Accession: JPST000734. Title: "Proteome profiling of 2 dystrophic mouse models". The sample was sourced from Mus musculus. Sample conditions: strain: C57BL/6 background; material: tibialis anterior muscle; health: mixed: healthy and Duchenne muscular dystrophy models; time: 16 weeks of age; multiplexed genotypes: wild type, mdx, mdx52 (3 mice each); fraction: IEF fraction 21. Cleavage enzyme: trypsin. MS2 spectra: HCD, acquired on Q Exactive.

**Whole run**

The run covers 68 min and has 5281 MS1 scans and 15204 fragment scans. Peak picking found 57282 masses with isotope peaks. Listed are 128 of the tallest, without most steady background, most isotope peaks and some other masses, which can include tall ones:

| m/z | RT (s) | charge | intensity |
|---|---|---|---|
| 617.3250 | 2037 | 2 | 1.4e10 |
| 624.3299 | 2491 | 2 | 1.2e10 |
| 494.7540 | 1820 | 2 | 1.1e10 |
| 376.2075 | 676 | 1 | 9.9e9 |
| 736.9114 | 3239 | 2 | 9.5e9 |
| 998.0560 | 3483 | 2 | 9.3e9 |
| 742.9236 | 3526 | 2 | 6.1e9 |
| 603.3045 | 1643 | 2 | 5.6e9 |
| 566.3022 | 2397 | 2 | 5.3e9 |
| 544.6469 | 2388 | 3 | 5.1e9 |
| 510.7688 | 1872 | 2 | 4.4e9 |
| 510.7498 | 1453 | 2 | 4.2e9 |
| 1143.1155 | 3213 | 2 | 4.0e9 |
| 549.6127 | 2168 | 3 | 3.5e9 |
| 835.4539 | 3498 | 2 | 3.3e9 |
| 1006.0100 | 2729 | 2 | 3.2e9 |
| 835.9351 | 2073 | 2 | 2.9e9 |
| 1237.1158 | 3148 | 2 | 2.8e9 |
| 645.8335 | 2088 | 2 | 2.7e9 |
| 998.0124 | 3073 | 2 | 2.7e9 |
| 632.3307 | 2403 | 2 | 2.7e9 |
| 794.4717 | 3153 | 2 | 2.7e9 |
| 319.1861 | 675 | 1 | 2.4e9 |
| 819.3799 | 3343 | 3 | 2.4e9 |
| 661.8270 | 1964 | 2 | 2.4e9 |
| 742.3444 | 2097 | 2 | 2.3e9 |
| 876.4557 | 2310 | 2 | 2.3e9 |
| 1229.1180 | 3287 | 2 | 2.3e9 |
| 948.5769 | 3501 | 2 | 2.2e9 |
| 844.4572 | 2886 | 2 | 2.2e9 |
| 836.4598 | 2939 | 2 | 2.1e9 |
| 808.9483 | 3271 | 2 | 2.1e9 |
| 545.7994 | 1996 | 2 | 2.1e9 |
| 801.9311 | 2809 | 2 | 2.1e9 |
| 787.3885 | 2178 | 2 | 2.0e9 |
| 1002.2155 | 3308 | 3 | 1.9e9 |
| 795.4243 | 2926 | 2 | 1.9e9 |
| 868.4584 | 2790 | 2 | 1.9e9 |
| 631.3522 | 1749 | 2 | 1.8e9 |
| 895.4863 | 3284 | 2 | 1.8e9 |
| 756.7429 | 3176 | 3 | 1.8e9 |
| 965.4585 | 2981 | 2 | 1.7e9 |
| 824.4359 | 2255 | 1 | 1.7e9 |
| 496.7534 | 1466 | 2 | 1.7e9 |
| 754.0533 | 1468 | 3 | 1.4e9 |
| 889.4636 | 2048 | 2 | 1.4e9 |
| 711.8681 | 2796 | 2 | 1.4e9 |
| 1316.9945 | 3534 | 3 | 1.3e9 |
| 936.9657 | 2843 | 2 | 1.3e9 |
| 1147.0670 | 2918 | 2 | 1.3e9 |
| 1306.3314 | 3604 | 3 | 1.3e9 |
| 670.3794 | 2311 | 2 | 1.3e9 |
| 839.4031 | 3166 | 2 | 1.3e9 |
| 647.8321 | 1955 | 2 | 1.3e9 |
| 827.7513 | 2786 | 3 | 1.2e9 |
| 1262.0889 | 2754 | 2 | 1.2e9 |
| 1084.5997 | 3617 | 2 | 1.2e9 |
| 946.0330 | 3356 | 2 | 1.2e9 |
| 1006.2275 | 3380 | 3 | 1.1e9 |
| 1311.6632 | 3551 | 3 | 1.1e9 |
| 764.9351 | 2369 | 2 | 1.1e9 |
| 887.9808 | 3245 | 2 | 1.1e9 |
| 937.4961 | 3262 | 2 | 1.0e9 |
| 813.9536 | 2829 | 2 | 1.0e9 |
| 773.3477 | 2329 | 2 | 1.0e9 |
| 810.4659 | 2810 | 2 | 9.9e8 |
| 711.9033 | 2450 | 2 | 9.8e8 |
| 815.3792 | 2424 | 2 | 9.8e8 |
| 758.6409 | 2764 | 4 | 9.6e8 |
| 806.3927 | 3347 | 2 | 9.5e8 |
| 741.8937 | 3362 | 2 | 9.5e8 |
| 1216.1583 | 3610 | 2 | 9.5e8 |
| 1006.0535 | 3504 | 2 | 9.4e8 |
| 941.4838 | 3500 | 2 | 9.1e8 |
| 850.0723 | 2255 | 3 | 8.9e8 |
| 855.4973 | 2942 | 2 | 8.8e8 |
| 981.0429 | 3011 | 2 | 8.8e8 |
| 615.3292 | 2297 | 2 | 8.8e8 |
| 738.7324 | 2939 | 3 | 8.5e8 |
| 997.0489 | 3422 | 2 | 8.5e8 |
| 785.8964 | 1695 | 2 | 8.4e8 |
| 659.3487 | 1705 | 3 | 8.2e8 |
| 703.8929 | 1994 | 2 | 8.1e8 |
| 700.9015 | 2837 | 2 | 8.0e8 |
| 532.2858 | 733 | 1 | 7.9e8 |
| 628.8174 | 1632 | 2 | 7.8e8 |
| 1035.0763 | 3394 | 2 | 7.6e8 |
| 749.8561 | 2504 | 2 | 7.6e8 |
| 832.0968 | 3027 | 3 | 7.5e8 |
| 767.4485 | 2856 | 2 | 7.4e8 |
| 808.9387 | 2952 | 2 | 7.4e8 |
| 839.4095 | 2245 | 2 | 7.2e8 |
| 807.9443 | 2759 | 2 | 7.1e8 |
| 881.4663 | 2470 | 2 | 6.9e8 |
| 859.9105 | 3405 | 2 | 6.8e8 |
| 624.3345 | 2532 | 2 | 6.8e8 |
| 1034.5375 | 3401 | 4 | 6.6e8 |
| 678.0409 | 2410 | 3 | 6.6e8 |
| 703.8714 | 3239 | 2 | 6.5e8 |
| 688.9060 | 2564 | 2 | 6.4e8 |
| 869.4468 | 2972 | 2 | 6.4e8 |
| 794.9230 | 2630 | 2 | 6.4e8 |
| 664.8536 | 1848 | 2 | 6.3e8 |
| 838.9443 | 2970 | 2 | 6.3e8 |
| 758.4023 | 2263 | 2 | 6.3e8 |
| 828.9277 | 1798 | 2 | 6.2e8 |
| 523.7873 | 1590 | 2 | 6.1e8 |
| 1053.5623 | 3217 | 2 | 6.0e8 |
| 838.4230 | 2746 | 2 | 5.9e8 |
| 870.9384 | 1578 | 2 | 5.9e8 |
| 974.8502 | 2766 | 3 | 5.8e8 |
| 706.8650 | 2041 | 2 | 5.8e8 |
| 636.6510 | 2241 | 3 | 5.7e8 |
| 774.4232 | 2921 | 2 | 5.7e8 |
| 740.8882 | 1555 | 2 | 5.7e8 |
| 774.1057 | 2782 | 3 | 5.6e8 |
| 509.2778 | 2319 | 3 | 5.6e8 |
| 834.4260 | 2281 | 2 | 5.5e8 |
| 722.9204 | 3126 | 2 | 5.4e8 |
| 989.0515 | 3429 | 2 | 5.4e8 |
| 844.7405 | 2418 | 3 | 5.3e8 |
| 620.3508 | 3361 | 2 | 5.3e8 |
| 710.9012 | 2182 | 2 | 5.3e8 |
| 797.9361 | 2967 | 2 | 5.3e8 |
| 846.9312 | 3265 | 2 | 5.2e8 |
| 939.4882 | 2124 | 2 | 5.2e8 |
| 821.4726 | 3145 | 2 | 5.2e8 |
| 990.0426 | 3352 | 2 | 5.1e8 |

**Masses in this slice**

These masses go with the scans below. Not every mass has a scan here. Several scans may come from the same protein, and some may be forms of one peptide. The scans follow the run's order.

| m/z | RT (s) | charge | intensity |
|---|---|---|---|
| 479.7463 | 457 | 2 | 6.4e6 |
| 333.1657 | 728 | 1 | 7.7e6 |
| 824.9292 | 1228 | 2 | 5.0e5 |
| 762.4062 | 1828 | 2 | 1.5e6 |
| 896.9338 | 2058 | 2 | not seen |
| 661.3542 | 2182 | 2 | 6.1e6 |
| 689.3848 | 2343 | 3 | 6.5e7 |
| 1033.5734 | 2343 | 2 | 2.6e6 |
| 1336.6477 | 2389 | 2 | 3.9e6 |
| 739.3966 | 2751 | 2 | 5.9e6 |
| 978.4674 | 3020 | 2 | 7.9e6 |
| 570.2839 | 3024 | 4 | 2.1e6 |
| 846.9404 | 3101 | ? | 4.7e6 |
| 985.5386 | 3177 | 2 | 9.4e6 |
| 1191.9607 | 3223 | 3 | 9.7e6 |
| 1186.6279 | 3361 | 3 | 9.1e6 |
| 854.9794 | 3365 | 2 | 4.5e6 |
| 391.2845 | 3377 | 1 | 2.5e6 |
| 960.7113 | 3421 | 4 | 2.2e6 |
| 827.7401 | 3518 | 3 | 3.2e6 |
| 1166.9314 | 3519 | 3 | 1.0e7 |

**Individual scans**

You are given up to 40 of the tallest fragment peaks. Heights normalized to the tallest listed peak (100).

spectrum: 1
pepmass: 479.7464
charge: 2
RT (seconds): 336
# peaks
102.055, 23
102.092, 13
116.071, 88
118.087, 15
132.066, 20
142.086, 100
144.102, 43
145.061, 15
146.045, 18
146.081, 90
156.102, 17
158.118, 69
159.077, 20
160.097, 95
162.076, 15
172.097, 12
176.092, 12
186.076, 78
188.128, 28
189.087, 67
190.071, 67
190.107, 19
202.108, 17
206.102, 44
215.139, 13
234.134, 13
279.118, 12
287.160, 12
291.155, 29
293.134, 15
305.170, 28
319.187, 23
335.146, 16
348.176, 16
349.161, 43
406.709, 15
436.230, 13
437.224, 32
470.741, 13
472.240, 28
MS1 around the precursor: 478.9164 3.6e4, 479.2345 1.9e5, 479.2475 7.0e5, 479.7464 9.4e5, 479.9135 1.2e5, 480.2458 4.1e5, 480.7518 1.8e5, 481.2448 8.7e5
Peak labels: no ion series assigned
Best hit: none found

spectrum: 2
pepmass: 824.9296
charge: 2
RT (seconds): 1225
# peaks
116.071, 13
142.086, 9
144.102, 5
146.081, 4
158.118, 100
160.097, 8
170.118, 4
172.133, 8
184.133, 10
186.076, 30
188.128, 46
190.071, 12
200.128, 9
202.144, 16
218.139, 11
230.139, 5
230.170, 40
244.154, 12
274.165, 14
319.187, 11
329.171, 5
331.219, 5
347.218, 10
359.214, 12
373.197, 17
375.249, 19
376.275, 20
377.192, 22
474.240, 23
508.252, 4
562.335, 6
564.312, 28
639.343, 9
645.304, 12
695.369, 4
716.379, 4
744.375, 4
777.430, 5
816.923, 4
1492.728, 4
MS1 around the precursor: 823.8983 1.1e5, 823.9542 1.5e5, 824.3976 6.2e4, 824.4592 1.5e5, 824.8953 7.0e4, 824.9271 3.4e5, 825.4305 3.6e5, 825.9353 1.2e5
Peak labels: 376.28 -> y1, 562.34 -> y3, 777.43 -> y5, 359.21 -> b1, 474.24 -> b2, 645.30 -> b4, 744.38 -> b5, 331.22 -> a1, 716.38 -> a5, 230.17 -> cleaved tag
Best hit: [TMT6plex]-EDNGVQSQGEK[TMT6plex] (fairly confident, 90%)
Source protein: Sodium channel protein type 4 subunit alpha (Scn4a, Q9ER60)

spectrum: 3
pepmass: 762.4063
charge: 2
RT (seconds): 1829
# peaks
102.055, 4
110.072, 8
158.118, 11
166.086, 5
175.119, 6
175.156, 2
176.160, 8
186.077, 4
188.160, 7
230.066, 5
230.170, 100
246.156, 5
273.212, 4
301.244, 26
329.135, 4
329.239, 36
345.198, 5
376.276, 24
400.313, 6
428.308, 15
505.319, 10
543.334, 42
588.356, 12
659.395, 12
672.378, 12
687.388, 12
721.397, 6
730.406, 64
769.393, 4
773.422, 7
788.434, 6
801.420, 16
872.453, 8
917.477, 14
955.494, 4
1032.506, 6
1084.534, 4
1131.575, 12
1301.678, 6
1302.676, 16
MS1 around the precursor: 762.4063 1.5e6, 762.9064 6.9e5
Peak labels: 376.28 -> y1, 505.32 -> y2, 329.24 -> b1, 428.31 -> b2, 543.33 -> b3, 672.38 -> b4, 801.42 -> b5, 872.45 -> b6, 588.36 -> y3-CH4SO, 659.40 -> y4-CH4SO, 788.43 -> y5-CH4SO, 917.48 -> y6-CH4SO, 1032.51 -> y7-CH4SO, 1131.58 -> y8-CH4SO, 955.49 -> b7-CH4SO, 1084.53 -> b8-CH4SO, 301.24 -> a1, 400.31 -> a2, 773.42 -> a5, 730.41 -> precursor-CH4SO 2+, 102.06 -> immonium E, 230.17 -> cleaved tag
Best hit: [TMT6plex]-VVDEEAM[Oxidation]EK[TMT6plex] (confident, 99%)
Source protein: Bifunctional peptidase and (3S)-lysyl hydroxylase Jmjd7 (Jmjd7, P0C872)

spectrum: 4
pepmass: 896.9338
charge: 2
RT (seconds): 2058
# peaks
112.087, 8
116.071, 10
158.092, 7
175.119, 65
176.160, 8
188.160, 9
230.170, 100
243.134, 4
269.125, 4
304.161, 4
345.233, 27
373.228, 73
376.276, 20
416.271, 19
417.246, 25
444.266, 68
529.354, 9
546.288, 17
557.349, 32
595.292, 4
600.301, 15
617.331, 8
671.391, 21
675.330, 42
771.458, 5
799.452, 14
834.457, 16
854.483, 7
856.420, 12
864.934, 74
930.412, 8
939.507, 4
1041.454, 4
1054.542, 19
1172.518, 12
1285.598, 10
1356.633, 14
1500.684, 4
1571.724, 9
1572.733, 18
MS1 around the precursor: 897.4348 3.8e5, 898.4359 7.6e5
Peak labels: 175.12 -> y1, 304.16 -> y2, 417.25 -> y3, 546.29 -> y4, 675.33 -> y5, 373.23 -> b1, 444.27 -> b2, 557.35 -> b3, 671.39 -> b4, 799.45 -> b5, 158.09 -> y1-NH3, 930.41 -> y8-CH4SO, 1172.52 -> y10-CH4SO, 1285.60 -> y11-CH4SO, 1356.63 -> y12-CH4SO, 939.51 -> b7-CH4SO, 1054.54 -> b8-CH4SO, 345.23 -> a1, 416.27 -> a2, 529.35 -> a3, 771.46 -> a5, 864.93 -> precursor-CH4SO 2+, 243.13 -> EL internal, 112.09 -> immonium R-NH3, 230.17 -> cleaved tag
Best hit: [TMT6plex]-E[Methyl]AINQGM[Oxidation]DEELER (fairly confident, 90%)
Source protein: Pyruvate dehydrogenase E1 component subunit beta, mitochondrial (Pdhb, Q9D051)

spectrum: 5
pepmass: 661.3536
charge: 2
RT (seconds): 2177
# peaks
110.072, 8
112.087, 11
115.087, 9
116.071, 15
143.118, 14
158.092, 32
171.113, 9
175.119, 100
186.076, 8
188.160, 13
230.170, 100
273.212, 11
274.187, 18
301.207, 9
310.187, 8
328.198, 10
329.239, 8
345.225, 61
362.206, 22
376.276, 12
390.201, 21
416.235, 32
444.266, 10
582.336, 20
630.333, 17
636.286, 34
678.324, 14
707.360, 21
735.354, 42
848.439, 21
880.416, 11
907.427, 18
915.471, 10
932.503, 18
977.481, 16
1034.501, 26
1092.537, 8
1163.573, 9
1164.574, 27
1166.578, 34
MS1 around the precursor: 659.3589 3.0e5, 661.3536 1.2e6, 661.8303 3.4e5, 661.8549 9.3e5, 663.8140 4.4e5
Peak labels: 175.12 -> y1, 274.19 -> y2, 345.23 -> y3, 735.35 -> b5, 848.44 -> b6, 977.48 -> b7, 158.09 -> y1-NH3, 328.20 -> y3-NH3, 707.36 -> a5, 112.09 -> immonium R-NH3, 230.17 -> cleaved tag
Best hit: [TMT6plex]-M[Dioxidation]AEAALEAVR (fairly confident, 85%)
Source protein: Bifunctional peptidase and (3S)-lysyl hydroxylase Jmjd7 (Jmjd7, P0C872)

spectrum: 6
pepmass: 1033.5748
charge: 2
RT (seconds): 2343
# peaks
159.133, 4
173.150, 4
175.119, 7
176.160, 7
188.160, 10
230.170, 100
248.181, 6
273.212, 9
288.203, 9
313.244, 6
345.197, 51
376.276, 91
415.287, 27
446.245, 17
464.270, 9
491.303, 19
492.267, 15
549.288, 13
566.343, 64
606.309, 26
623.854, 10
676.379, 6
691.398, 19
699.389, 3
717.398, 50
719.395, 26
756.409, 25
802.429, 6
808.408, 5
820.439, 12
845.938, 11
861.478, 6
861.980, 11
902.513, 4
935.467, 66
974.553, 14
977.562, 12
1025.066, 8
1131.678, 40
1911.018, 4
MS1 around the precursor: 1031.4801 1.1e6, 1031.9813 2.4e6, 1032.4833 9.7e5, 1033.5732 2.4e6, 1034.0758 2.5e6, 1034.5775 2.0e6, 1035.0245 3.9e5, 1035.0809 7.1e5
Peak labels: 376.28 -> y1, 491.30 -> y2, 717.40 -> y4, 1131.68 -> y6, 566.34 -> y6 2+, 623.85 -> y7 2+, 861.48 -> y12 2+, 345.20 -> b1, 492.27 -> b2, 549.29 -> b3, 606.31 -> b4, 719.40 -> b5, 820.44 -> b6, 935.47 -> b7, 845.94 -> b12 2+, 699.39 -> y4-H2O, 802.43 -> b6-H2O, 464.27 -> a2, 691.40 -> a5, 1025.07 -> precursor-NH3 2+, 415.29 -> GK[TMT6plex] internal, 230.17 -> cleaved tag, 861.98 -> y12 2+ isotope
Best hit: [TMT6plex]-DFGGITN[Deamidated]GK[TMT6plex]PEDK[TMT6plex] (confident, 99%)
Source protein: Complex I assembly factor ACAD9, mitochondrial (Acad9, Q8JZN5)

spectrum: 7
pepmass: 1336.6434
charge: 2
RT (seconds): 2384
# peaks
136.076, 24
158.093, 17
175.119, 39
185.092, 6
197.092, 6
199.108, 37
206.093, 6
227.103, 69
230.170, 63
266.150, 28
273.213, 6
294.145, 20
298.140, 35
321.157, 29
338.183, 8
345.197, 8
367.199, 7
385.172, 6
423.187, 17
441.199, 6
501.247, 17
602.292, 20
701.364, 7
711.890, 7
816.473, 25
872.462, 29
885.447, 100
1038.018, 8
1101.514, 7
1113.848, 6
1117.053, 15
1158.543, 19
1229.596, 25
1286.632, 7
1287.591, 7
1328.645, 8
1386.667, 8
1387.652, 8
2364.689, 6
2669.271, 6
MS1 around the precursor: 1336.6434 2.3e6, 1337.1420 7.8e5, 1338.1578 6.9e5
Peak labels: 175.12 -> y1, 338.18 -> y2, 501.25 -> y3, 602.29 -> y4, 701.36 -> y5, 885.45 -> y7, 1101.51 -> y9, 1158.54 -> y10, 1287.59 -> y11, 1386.67 -> y12, 872.46 -> y13 2+, 1229.60 -> y21 2+, 441.20 -> b4, 1286.63 -> b11, 158.09 -> y1-NH3, 321.16 -> y2-NH3, 197.09 -> b2-H2O, 294.15 -> b3-H2O, 423.19 -> b4-H2O, 185.09 -> PS internal, 199.11 -> TP internal, 227.10 -> PE internal, 298.14 -> PEA internal, 385.17 -> PEAS internal, 136.08 -> immonium Y, 230.17 -> cleaved tag
Best hit: [Acetyl]-ATPEASGSGEK[TMT6plex]VEGSEPSVTYYR (confident, 99%)
Source protein: Cytochrome b5 type B (Cyb5b, Q9CQX2)

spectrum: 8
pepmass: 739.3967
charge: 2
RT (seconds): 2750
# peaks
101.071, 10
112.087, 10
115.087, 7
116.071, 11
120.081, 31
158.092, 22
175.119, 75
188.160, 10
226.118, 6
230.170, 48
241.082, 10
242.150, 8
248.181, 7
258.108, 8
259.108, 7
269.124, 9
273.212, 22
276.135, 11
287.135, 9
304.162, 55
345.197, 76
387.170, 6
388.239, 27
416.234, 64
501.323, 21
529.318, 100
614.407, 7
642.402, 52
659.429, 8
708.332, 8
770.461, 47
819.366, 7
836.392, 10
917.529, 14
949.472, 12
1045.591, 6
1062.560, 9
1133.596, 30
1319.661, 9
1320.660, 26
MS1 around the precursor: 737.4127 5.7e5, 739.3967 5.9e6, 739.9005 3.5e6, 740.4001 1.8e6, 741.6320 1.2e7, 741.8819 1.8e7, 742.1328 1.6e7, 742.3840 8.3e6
Peak labels: 175.12 -> y1, 304.16 -> y2, 708.33 -> y5, 836.39 -> y6, 949.47 -> y7, 1062.56 -> y8, 1133.60 -> y9, 345.20 -> b1, 416.23 -> b2, 529.32 -> b3, 642.40 -> b4, 770.46 -> b5, 917.53 -> b6, 1045.59 -> b7, 158.09 -> y1-NH3, 287.14 -> y2-NH3, 819.37 -> y6-NH3, 388.24 -> a2, 501.32 -> a3, 614.41 -> a4, 242.15 -> IQ internal, 258.11 -> QE internal, 276.14 -> QF internal, 101.07 -> immonium Q, 112.09 -> immonium R-NH3, 120.08 -> immonium F, 230.17 -> cleaved tag
Best hit: [TMT6plex]-DALIQFQEER (confident, 99%)
Source protein: [F-actin]-monooxygenase MICAL1 (Mical1, Q8VDP3)

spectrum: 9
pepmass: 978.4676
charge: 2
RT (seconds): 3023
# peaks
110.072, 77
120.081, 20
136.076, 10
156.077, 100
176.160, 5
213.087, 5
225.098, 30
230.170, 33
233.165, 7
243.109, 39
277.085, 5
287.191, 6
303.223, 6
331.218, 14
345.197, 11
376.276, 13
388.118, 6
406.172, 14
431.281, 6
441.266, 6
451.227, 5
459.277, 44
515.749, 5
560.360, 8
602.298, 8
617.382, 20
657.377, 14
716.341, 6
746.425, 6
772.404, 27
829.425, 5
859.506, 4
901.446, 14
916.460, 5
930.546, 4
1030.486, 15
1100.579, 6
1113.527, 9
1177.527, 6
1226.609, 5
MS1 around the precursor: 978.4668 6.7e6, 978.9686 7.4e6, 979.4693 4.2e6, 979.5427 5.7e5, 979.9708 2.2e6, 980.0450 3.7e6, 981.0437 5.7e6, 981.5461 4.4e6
Peak labels: 156.08 -> y1, 243.11 -> y2, 406.17 -> y3, 331.22 -> b1, 459.28 -> b2, 657.38 -> b4, 772.40 -> b5, 901.45 -> b6, 1030.49 -> b7, 1177.53 -> b8, 225.10 -> y2-H2O, 441.27 -> b2-H2O, 1113.53 -> b8-CH4SO, 1226.61 -> b9-CH4SO, 303.22 -> a1, 431.28 -> a2, 277.09 -> EM[Oxidation] internal, 110.07 -> immonium H, 120.08 -> immonium F, 136.08 -> immonium Y, 230.17 -> cleaved tag
Best hit: [TMT6plex]-TQPTDEEM[Oxidation]LFIYSH (confident, 99%)
Source protein: Acyl-CoA-binding protein (Dbi, P31786)

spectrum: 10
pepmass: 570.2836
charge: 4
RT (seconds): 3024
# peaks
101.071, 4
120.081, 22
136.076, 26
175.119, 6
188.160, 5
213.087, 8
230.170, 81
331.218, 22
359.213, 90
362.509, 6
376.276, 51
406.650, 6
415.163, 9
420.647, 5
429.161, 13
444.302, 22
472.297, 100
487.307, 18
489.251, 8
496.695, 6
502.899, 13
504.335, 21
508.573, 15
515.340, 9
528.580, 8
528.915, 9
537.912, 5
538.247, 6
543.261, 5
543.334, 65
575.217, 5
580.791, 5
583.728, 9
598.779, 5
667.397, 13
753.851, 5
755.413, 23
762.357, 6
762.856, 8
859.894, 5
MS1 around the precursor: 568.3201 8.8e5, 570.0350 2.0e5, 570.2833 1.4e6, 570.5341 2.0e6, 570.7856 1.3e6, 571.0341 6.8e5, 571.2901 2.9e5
Peak labels: 376.28 -> y1, 504.34 -> y2, 667.40 -> y3, 543.26 -> y7 2+, 762.36 -> y10 2+, 359.21 -> b1, 472.30 -> b2, 543.33 -> b3, 755.41 -> b5, 487.31 -> y2-NH3, 598.78 -> y8-NH3 2+, 331.22 -> a1, 444.30 -> a2, 515.34 -> a3, 213.09 -> PD internal, 101.07 -> immonium Q, 120.08 -> immonium F, 136.08 -> immonium Y, 230.17 -> cleaved tag, 762.86 -> y10 2+ isotope
Best hit: [TMT6plex]-ELAPDFYQPGPEYQK[TMT6plex] with a calcium ion in place of two protons (+37.947 Da); the site is not settled (fairly confident, 90%)
Source protein: Junctophilin-2 (Jph2, Q9ET78)

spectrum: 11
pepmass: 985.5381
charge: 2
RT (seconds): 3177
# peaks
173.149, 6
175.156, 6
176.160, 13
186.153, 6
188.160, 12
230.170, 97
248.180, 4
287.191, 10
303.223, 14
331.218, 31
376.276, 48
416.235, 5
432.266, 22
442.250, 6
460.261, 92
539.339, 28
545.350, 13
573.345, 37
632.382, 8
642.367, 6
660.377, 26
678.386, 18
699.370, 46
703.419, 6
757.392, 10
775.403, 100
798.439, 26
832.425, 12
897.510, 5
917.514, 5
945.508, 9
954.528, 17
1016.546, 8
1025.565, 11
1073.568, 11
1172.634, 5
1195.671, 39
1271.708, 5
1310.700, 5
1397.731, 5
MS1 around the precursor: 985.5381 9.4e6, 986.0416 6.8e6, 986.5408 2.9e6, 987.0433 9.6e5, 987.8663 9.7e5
Peak labels: 376.28 -> y1, 539.34 -> y2, 699.37 -> y3, 798.44 -> y4, 897.51 -> y5, 954.53 -> y6, 1025.57 -> y7, 1195.67 -> y9, 1310.70 -> y10, 1397.73 -> y11, 331.22 -> b1, 460.26 -> b2, 573.35 -> b3, 660.38 -> b4, 775.40 -> b5, 832.43 -> b6, 945.51 -> b7, 1016.55 -> b8, 1073.57 -> b9, 1172.63 -> b10, 1271.71 -> b11, 442.25 -> b2-H2O, 642.37 -> b4-H2O, 757.39 -> b5-H2O, 303.22 -> a1, 432.27 -> a2, 545.35 -> a3, 632.38 -> a4, 917.51 -> a7, 230.17 -> cleaved tag
Best hit: [TMT6plex]-TELSN[Deamidated]GLAGVVC[Carbamidomethyl]YK[TMT6plex] (confident, 99%)
Source protein: Complement factor I (Cfi, Q61129)

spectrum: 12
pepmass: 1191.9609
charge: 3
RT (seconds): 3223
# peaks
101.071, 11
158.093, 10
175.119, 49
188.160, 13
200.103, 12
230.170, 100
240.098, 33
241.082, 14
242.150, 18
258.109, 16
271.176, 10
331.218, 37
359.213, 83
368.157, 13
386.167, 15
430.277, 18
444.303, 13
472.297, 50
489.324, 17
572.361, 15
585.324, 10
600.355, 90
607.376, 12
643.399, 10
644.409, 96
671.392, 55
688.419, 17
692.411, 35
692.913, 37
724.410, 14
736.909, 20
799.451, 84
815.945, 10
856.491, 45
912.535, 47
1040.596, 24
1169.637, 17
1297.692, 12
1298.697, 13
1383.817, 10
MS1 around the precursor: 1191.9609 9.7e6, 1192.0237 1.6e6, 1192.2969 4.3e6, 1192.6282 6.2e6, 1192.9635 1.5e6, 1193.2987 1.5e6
Peak labels: 175.12 -> y1, 430.28 -> y4, 644.41 -> y6, 856.49 -> y8, 607.38 -> y9 2+, 724.41 -> y11 2+, 359.21 -> b1, 472.30 -> b2, 600.36 -> b3, 671.39 -> b4, 799.45 -> b5, 912.54 -> b6, 1040.60 -> b7, 1169.64 -> b8, 1297.69 -> b9, 158.09 -> y1-NH3, 271.18 -> y2-NH3, 1383.82 -> y11-CH4SO, 692.41 -> y11-CH4SO 2+, 331.22 -> a1, 444.30 -> a2, 572.36 -> a3, 643.40 -> a4, 200.10 -> QA internal, 240.10 -> QE-H2O internal, 242.15 -> LQ internal, 258.11 -> QE internal, 368.16 -> QEQ-H2O internal, 386.17 -> QEQ internal, 101.07 -> immonium Q, 230.17 -> cleaved tag, 692.91 -> y11-CH4SO 2+ isotope, 1298.70 -> b9 isotope
Best hit: [TMT6plex]-ELQAQLQEQQVQVEMDM[Oxidation]SK[TMT6plex]PDLTAALR (fairly confident, 85%); or [TMT6plex]-ELQAQLQEQQVQVEM[Oxidation]DMSK[TMT6plex]PDLTAALR (doubtful, 10%)
Localization is not certain.
Source protein: Desmin (Des, P31001)

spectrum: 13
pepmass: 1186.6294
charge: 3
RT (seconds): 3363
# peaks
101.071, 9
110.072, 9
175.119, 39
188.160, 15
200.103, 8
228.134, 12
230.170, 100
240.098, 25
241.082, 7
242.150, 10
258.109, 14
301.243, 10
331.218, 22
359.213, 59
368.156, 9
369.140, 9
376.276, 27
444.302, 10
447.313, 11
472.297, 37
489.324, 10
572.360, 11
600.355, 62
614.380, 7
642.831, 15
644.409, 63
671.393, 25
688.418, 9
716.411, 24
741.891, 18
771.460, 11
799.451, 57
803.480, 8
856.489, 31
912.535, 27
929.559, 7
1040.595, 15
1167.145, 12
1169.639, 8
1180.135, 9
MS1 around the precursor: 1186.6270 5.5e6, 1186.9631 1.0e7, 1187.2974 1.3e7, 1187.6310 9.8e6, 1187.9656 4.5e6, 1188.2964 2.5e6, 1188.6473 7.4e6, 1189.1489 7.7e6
Relative to scan 12, the neutral mass is about 15.99 Da lighter. The peaks in common include scan 12's b4, b5, b6, b7, b8, y1, y6 and y8. Moved by the same mass, divided by the ion's charge: scan 12's y11 2+ to 716.41.
Peak labels: 175.12 -> y1, 644.41 -> y6, 856.49 -> y8, 716.41 -> y11 2+, 359.21 -> b1, 472.30 -> b2, 600.36 -> b3, 671.39 -> b4, 799.45 -> b5, 912.54 -> b6, 1040.60 -> b7, 1169.64 -> b8, 331.22 -> a1, 444.30 -> a2, 572.36 -> a3, 771.46 -> a5, 200.10 -> QA internal, 228.13 -> QV internal, 240.10 -> QE-H2O internal, 242.15 -> LQ internal, 258.11 -> QE internal, 101.07 -> immonium Q, 230.17 -> cleaved tag
Best hit: [TMT6plex]-ELQAQLQEQQVQVEMDMSK[TMT6plex]PDLTAALR (fairly confident, 90%)
Source protein: Desmin (Des, P31001)

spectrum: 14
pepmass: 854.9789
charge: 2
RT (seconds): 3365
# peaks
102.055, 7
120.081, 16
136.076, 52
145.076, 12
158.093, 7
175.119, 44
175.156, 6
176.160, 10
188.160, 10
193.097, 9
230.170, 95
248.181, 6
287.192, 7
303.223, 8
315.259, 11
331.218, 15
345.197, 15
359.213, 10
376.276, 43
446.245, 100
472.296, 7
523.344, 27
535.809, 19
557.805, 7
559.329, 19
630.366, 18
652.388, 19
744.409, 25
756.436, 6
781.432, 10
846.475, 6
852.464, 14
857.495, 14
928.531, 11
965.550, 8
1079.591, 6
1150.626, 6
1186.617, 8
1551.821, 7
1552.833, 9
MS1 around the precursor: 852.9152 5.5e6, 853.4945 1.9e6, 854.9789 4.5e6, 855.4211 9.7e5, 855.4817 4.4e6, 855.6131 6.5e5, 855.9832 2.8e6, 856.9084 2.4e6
Peak labels: 376.28 -> y1, 523.34 -> y2, 652.39 -> y3, 781.43 -> y4, 852.46 -> y5, 965.55 -> y6, 1079.59 -> y7, 1150.63 -> y8, 331.22 -> b1, 446.25 -> b2, 559.33 -> b3, 630.37 -> b4, 744.41 -> b5, 857.50 -> b6, 928.53 -> b7, 1186.62 -> b9, 303.22 -> a1, 846.48 -> precursor-NH3 2+, 102.06 -> immonium E, 120.08 -> immonium F, 230.17 -> cleaved tag
Best hit: [TMT6plex]-TDIANLAEEFK[TMT6plex] (confident, 99%)
Source protein: Aconitate hydratase, mitochondrial (Aco2, Q99KI0)

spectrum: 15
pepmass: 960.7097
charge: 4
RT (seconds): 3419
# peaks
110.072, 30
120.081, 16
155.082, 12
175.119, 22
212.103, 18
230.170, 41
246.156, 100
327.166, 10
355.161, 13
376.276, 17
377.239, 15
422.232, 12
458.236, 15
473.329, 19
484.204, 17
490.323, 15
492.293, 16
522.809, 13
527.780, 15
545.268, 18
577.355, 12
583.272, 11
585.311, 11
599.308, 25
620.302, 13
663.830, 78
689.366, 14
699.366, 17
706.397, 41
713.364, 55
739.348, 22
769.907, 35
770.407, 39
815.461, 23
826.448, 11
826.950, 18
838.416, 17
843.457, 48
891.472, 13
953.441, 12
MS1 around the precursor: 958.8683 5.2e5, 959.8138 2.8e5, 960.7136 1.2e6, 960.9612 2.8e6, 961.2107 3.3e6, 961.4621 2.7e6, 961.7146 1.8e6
Peak labels: 175.12 -> y1, 246.16 -> y2, 458.24 -> y4, 545.27 -> y5, 739.35 -> y7, 838.42 -> y8, 953.44 -> y9, 377.24 -> b1, 490.32 -> b2, 577.36 -> b3, 706.40 -> b4, 843.46 -> b5, 422.23 -> b5 2+, 527.78 -> b8 2+, 599.31 -> b9 2+, 663.83 -> b10 2+, 713.36 -> b11 2+, 769.91 -> b12 2+, 826.45 -> b13 2+, 815.46 -> a5, 155.08 -> PG internal, 212.10 -> PGG internal, 355.16 -> PGGE[Methyl] internal, 484.20 -> PGGE[Methyl]E internal, 583.27 -> PGGE[Methyl]EV internal, 110.07 -> immonium H, 120.08 -> immonium F, 230.17 -> cleaved tag, 770.41 -> b12 2+ isotope, 826.95 -> b13 2+ isotope
Best hit: [TMT6plex]-FLSEHPGGE[Methyl]EVLLEQAGADATESFEDVGHSPDAR (leaning, 80%); or [TMT6plex]-FLSEHPGGEE[Methyl]VLLEQAGADATESFEDVGHSPDAR (doubtful, 10%)
Localization is not certain.
Source protein: Cytochrome b5 type B (Cyb5b, Q9CQX2)

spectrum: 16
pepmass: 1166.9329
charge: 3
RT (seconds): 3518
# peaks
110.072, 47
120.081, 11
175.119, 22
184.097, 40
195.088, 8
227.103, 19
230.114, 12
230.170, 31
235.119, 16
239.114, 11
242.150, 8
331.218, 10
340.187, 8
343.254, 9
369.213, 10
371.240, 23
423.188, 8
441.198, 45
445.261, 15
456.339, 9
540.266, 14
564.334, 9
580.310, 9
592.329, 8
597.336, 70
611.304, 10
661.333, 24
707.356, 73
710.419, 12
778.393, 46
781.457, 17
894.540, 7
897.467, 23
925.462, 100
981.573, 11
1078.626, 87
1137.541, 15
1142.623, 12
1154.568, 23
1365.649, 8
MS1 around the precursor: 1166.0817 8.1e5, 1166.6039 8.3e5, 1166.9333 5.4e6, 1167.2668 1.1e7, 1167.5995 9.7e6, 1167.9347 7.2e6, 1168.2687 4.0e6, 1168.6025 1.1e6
Peak labels: 175.12 -> y1, 661.33 -> y5, 1142.62 -> y10, 331.22 -> b1, 445.26 -> b2, 592.33 -> b3, 707.36 -> b4, 778.39 -> b5, 925.46 -> b6, 1137.54 -> b8, 1365.65 -> b9, 371.24 -> y3-CH4SO, 597.34 -> y5-CH4SO, 710.42 -> y6-CH4SO, 781.46 -> y7-CH4SO, 894.54 -> y8-CH4SO, 981.57 -> y9-CH4SO, 1078.63 -> y10-CH4SO, 564.33 -> a3, 897.47 -> a6, 227.10 -> PE internal, 235.12 -> HP internal, 239.11 -> TH internal, 242.15 -> IQ internal, 340.19 -> IPE internal, 369.21 -> PSLA internal, 441.20 -> PDK[Succinyl] internal, 540.27 -> PDK[Succinyl]V internal, 611.30 -> PDK[Succinyl]VA internal, 110.07 -> immonium H, 120.08 -> immonium F, 230.17 -> cleaved tag
Best hit: [TMT6plex]-TNFDAFPDK[Succinyl]VAIQLNDTHPSLAIPELM[Oxidation]R (doubtful, 30%); or [TMT6plex]-TNFDAFPDK[Succinyl]VAIQLNDTHPSLAIP[Oxidation]ELMR (doubtful, 5%)
Localization is not certain.
Source protein: Glycogen phosphorylase, muscle form (Pygm, Q9WUB3), if the peptide is right

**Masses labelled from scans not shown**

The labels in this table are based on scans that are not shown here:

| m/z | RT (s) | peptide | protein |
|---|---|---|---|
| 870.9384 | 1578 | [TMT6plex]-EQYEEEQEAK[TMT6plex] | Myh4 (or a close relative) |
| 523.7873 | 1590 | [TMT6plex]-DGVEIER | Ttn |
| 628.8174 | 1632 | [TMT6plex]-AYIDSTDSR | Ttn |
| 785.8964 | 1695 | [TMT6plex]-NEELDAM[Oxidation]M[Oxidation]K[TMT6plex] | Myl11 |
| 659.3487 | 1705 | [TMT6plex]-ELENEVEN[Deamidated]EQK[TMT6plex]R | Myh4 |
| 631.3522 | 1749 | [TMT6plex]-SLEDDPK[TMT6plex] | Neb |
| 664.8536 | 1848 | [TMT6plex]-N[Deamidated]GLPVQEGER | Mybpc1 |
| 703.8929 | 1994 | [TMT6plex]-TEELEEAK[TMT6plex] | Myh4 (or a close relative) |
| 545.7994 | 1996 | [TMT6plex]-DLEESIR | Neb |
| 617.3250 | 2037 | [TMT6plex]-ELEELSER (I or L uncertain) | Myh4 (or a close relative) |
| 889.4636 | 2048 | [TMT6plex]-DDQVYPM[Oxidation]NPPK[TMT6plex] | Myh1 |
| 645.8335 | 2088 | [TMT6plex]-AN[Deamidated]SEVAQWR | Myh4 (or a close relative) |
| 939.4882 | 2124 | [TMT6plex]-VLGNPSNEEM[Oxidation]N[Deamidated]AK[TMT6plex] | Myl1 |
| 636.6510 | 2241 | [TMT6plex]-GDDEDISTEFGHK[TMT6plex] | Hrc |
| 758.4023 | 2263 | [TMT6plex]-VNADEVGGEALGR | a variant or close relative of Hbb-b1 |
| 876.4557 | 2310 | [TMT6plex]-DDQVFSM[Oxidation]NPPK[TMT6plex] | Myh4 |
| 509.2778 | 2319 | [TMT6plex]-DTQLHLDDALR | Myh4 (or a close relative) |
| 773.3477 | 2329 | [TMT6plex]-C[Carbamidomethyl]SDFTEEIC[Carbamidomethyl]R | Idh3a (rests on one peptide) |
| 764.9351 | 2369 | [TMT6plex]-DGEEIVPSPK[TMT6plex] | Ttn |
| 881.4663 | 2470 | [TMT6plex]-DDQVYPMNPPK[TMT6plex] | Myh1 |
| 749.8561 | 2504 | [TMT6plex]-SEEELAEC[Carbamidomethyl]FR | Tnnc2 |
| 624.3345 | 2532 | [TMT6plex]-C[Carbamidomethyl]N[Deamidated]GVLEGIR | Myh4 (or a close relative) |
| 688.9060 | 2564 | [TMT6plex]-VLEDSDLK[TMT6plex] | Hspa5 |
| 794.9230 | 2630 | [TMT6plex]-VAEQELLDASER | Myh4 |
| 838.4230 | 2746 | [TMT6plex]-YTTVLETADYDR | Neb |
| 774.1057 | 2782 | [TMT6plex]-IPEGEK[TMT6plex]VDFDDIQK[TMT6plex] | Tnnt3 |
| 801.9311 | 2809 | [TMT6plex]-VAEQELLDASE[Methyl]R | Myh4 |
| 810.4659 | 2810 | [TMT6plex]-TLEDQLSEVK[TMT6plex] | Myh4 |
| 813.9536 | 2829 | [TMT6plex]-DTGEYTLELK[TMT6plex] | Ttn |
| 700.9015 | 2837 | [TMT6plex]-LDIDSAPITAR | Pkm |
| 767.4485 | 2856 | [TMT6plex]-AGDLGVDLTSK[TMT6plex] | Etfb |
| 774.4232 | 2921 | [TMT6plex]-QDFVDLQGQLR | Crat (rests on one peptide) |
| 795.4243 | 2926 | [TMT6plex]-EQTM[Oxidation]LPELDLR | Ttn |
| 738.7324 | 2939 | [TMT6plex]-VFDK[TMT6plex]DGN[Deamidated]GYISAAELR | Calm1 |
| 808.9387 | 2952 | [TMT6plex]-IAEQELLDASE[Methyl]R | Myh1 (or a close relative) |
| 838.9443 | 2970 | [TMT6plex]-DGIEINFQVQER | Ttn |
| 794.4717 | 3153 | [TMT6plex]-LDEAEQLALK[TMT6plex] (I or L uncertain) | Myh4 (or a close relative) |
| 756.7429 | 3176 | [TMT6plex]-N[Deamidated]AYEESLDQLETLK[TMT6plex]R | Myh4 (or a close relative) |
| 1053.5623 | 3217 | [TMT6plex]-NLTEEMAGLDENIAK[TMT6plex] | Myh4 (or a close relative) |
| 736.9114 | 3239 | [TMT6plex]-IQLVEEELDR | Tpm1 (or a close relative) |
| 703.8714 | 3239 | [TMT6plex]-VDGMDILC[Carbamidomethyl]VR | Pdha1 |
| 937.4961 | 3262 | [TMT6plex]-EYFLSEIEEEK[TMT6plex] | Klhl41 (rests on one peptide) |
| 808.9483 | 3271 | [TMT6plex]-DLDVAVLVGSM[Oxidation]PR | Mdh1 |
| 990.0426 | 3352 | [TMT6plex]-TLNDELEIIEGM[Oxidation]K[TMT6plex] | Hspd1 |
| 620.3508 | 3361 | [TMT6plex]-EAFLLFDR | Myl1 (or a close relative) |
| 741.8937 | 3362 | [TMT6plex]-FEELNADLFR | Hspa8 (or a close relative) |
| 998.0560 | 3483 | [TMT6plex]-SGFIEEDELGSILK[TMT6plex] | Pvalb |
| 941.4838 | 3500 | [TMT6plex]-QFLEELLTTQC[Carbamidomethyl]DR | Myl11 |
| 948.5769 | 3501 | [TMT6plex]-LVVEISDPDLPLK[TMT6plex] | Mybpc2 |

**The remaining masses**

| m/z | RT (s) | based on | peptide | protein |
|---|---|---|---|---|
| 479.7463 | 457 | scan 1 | unknown | - |
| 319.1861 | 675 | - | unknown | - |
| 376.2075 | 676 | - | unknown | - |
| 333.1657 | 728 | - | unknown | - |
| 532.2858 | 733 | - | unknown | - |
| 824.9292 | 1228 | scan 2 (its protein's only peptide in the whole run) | [TMT6plex]-EDNGVQSQGEK[TMT6plex] | Scn4a (rests on one peptide) |
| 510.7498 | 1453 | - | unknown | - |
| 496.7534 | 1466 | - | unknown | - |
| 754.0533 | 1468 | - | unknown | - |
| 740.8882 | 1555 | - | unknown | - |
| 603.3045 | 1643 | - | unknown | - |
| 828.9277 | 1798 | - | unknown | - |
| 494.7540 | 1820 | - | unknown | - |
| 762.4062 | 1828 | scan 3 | [TMT6plex]-VVDEEAM[Oxidation]EK[TMT6plex] | Jmjd7 |
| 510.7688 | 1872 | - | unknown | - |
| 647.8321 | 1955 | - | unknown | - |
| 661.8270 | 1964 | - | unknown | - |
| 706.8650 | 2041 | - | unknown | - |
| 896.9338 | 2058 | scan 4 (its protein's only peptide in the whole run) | [TMT6plex]-E[Methyl]AINQGM[Oxidation]DEELER | Pdhb (rests on one peptide) |
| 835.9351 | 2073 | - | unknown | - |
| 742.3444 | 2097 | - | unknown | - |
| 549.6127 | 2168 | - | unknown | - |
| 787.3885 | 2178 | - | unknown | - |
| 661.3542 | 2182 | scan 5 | [TMT6plex]-M[Dioxidation]AEAALEAVR | Jmjd7 |
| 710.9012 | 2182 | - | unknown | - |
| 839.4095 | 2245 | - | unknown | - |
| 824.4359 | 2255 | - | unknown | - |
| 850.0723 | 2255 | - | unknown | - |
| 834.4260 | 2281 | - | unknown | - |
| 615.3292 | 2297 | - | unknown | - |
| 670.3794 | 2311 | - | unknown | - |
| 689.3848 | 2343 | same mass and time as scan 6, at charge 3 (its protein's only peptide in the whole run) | [TMT6plex]-DFGGITN[Deamidated]GK[TMT6plex]PEDK[TMT6plex] | Acad9 (rests on one peptide) |
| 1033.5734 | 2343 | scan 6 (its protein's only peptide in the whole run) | [TMT6plex]-DFGGITN[Deamidated]GK[TMT6plex]PEDK[TMT6plex] | Acad9 (rests on one peptide) |
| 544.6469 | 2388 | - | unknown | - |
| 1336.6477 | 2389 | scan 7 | [Acetyl]-ATPEASGSGEK[TMT6plex]VEGSEPSVTYYR | Cyb5b |
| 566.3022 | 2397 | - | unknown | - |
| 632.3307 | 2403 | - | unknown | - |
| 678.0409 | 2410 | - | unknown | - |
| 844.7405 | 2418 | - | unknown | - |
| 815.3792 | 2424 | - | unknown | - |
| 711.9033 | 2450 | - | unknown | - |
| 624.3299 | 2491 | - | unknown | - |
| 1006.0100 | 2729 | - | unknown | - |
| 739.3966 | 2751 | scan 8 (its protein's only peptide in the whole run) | [TMT6plex]-DALIQFQEER | Mical1 (rests on one peptide) |
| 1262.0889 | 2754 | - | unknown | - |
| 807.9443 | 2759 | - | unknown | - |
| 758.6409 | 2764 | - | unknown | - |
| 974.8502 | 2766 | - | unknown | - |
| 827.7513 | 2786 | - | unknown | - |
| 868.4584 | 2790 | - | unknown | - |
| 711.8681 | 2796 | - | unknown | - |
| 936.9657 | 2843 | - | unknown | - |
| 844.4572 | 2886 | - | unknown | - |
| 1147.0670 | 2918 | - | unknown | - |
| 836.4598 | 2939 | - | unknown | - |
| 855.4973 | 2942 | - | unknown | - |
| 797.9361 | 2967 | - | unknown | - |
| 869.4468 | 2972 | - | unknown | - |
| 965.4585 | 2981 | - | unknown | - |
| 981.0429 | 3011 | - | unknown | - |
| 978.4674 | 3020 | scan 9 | [TMT6plex]-TQPTDEEM[Oxidation]LFIYSH | Dbi |
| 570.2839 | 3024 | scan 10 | [TMT6plex]-ELAPDFYQPGPEYQK[TMT6plex] + a calcium ion in place of two protons (+37.947 Da) (site open) | Jph2 |
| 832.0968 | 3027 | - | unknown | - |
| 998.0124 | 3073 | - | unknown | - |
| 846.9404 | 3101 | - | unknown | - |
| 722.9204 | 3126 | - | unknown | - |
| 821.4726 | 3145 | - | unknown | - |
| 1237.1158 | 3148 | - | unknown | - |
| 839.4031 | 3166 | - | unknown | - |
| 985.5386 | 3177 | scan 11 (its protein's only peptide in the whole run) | [TMT6plex]-TELSN[Deamidated]GLAGVVC[Carbamidomethyl]YK[TMT6plex] | Cfi (rests on one peptide) |
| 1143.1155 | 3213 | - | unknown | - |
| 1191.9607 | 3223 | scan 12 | [TMT6plex]-ELQAQLQEQQVQVEMDM[Oxidation]SK[TMT6plex]PDLTAALR (site uncertain) | Des |
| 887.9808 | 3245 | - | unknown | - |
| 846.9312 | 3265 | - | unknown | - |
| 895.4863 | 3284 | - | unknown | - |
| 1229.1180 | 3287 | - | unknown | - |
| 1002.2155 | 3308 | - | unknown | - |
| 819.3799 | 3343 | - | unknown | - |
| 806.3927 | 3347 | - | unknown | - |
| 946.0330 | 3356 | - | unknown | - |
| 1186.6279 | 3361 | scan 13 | [TMT6plex]-ELQAQLQEQQVQVEMDMSK[TMT6plex]PDLTAALR | Des |
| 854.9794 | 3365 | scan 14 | [TMT6plex]-TDIANLAEEFK[TMT6plex] | Aco2 |
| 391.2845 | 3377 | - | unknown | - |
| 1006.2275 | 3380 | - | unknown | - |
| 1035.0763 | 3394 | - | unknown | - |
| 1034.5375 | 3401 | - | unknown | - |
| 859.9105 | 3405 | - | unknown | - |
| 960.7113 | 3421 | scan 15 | [TMT6plex]-FLSEHPGGE[Methyl]EVLLEQAGADATESFEDVGHSPDAR (site uncertain) | Cyb5b |
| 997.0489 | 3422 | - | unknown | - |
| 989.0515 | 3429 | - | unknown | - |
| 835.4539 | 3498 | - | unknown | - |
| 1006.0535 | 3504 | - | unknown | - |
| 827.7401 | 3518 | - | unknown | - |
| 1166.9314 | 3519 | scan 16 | [TMT6plex]-TNFDAFPDK[Succinyl]VAIQLNDTHPSLAIPELM[Oxidation]R (only a guess) | Pygm, if the peptide is right |
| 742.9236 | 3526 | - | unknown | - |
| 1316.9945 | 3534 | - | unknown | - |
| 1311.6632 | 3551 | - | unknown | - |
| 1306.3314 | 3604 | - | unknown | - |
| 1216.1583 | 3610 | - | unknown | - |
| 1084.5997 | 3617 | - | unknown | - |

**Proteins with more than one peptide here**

- Scans 3 and 5: 2 peptides of Bifunctional peptidase and (3S)-lysyl hydroxylase Jmjd7 (Jmjd7, P0C872). These scans cover residues 1-10 and 226-234 of its 316 residues.
- Scans 7 and 15: 2 peptides of Cytochrome b5 type B (Cyb5b, Q9CQX2). These scans cover residues 2-24 and 51-84 of its 146 residues.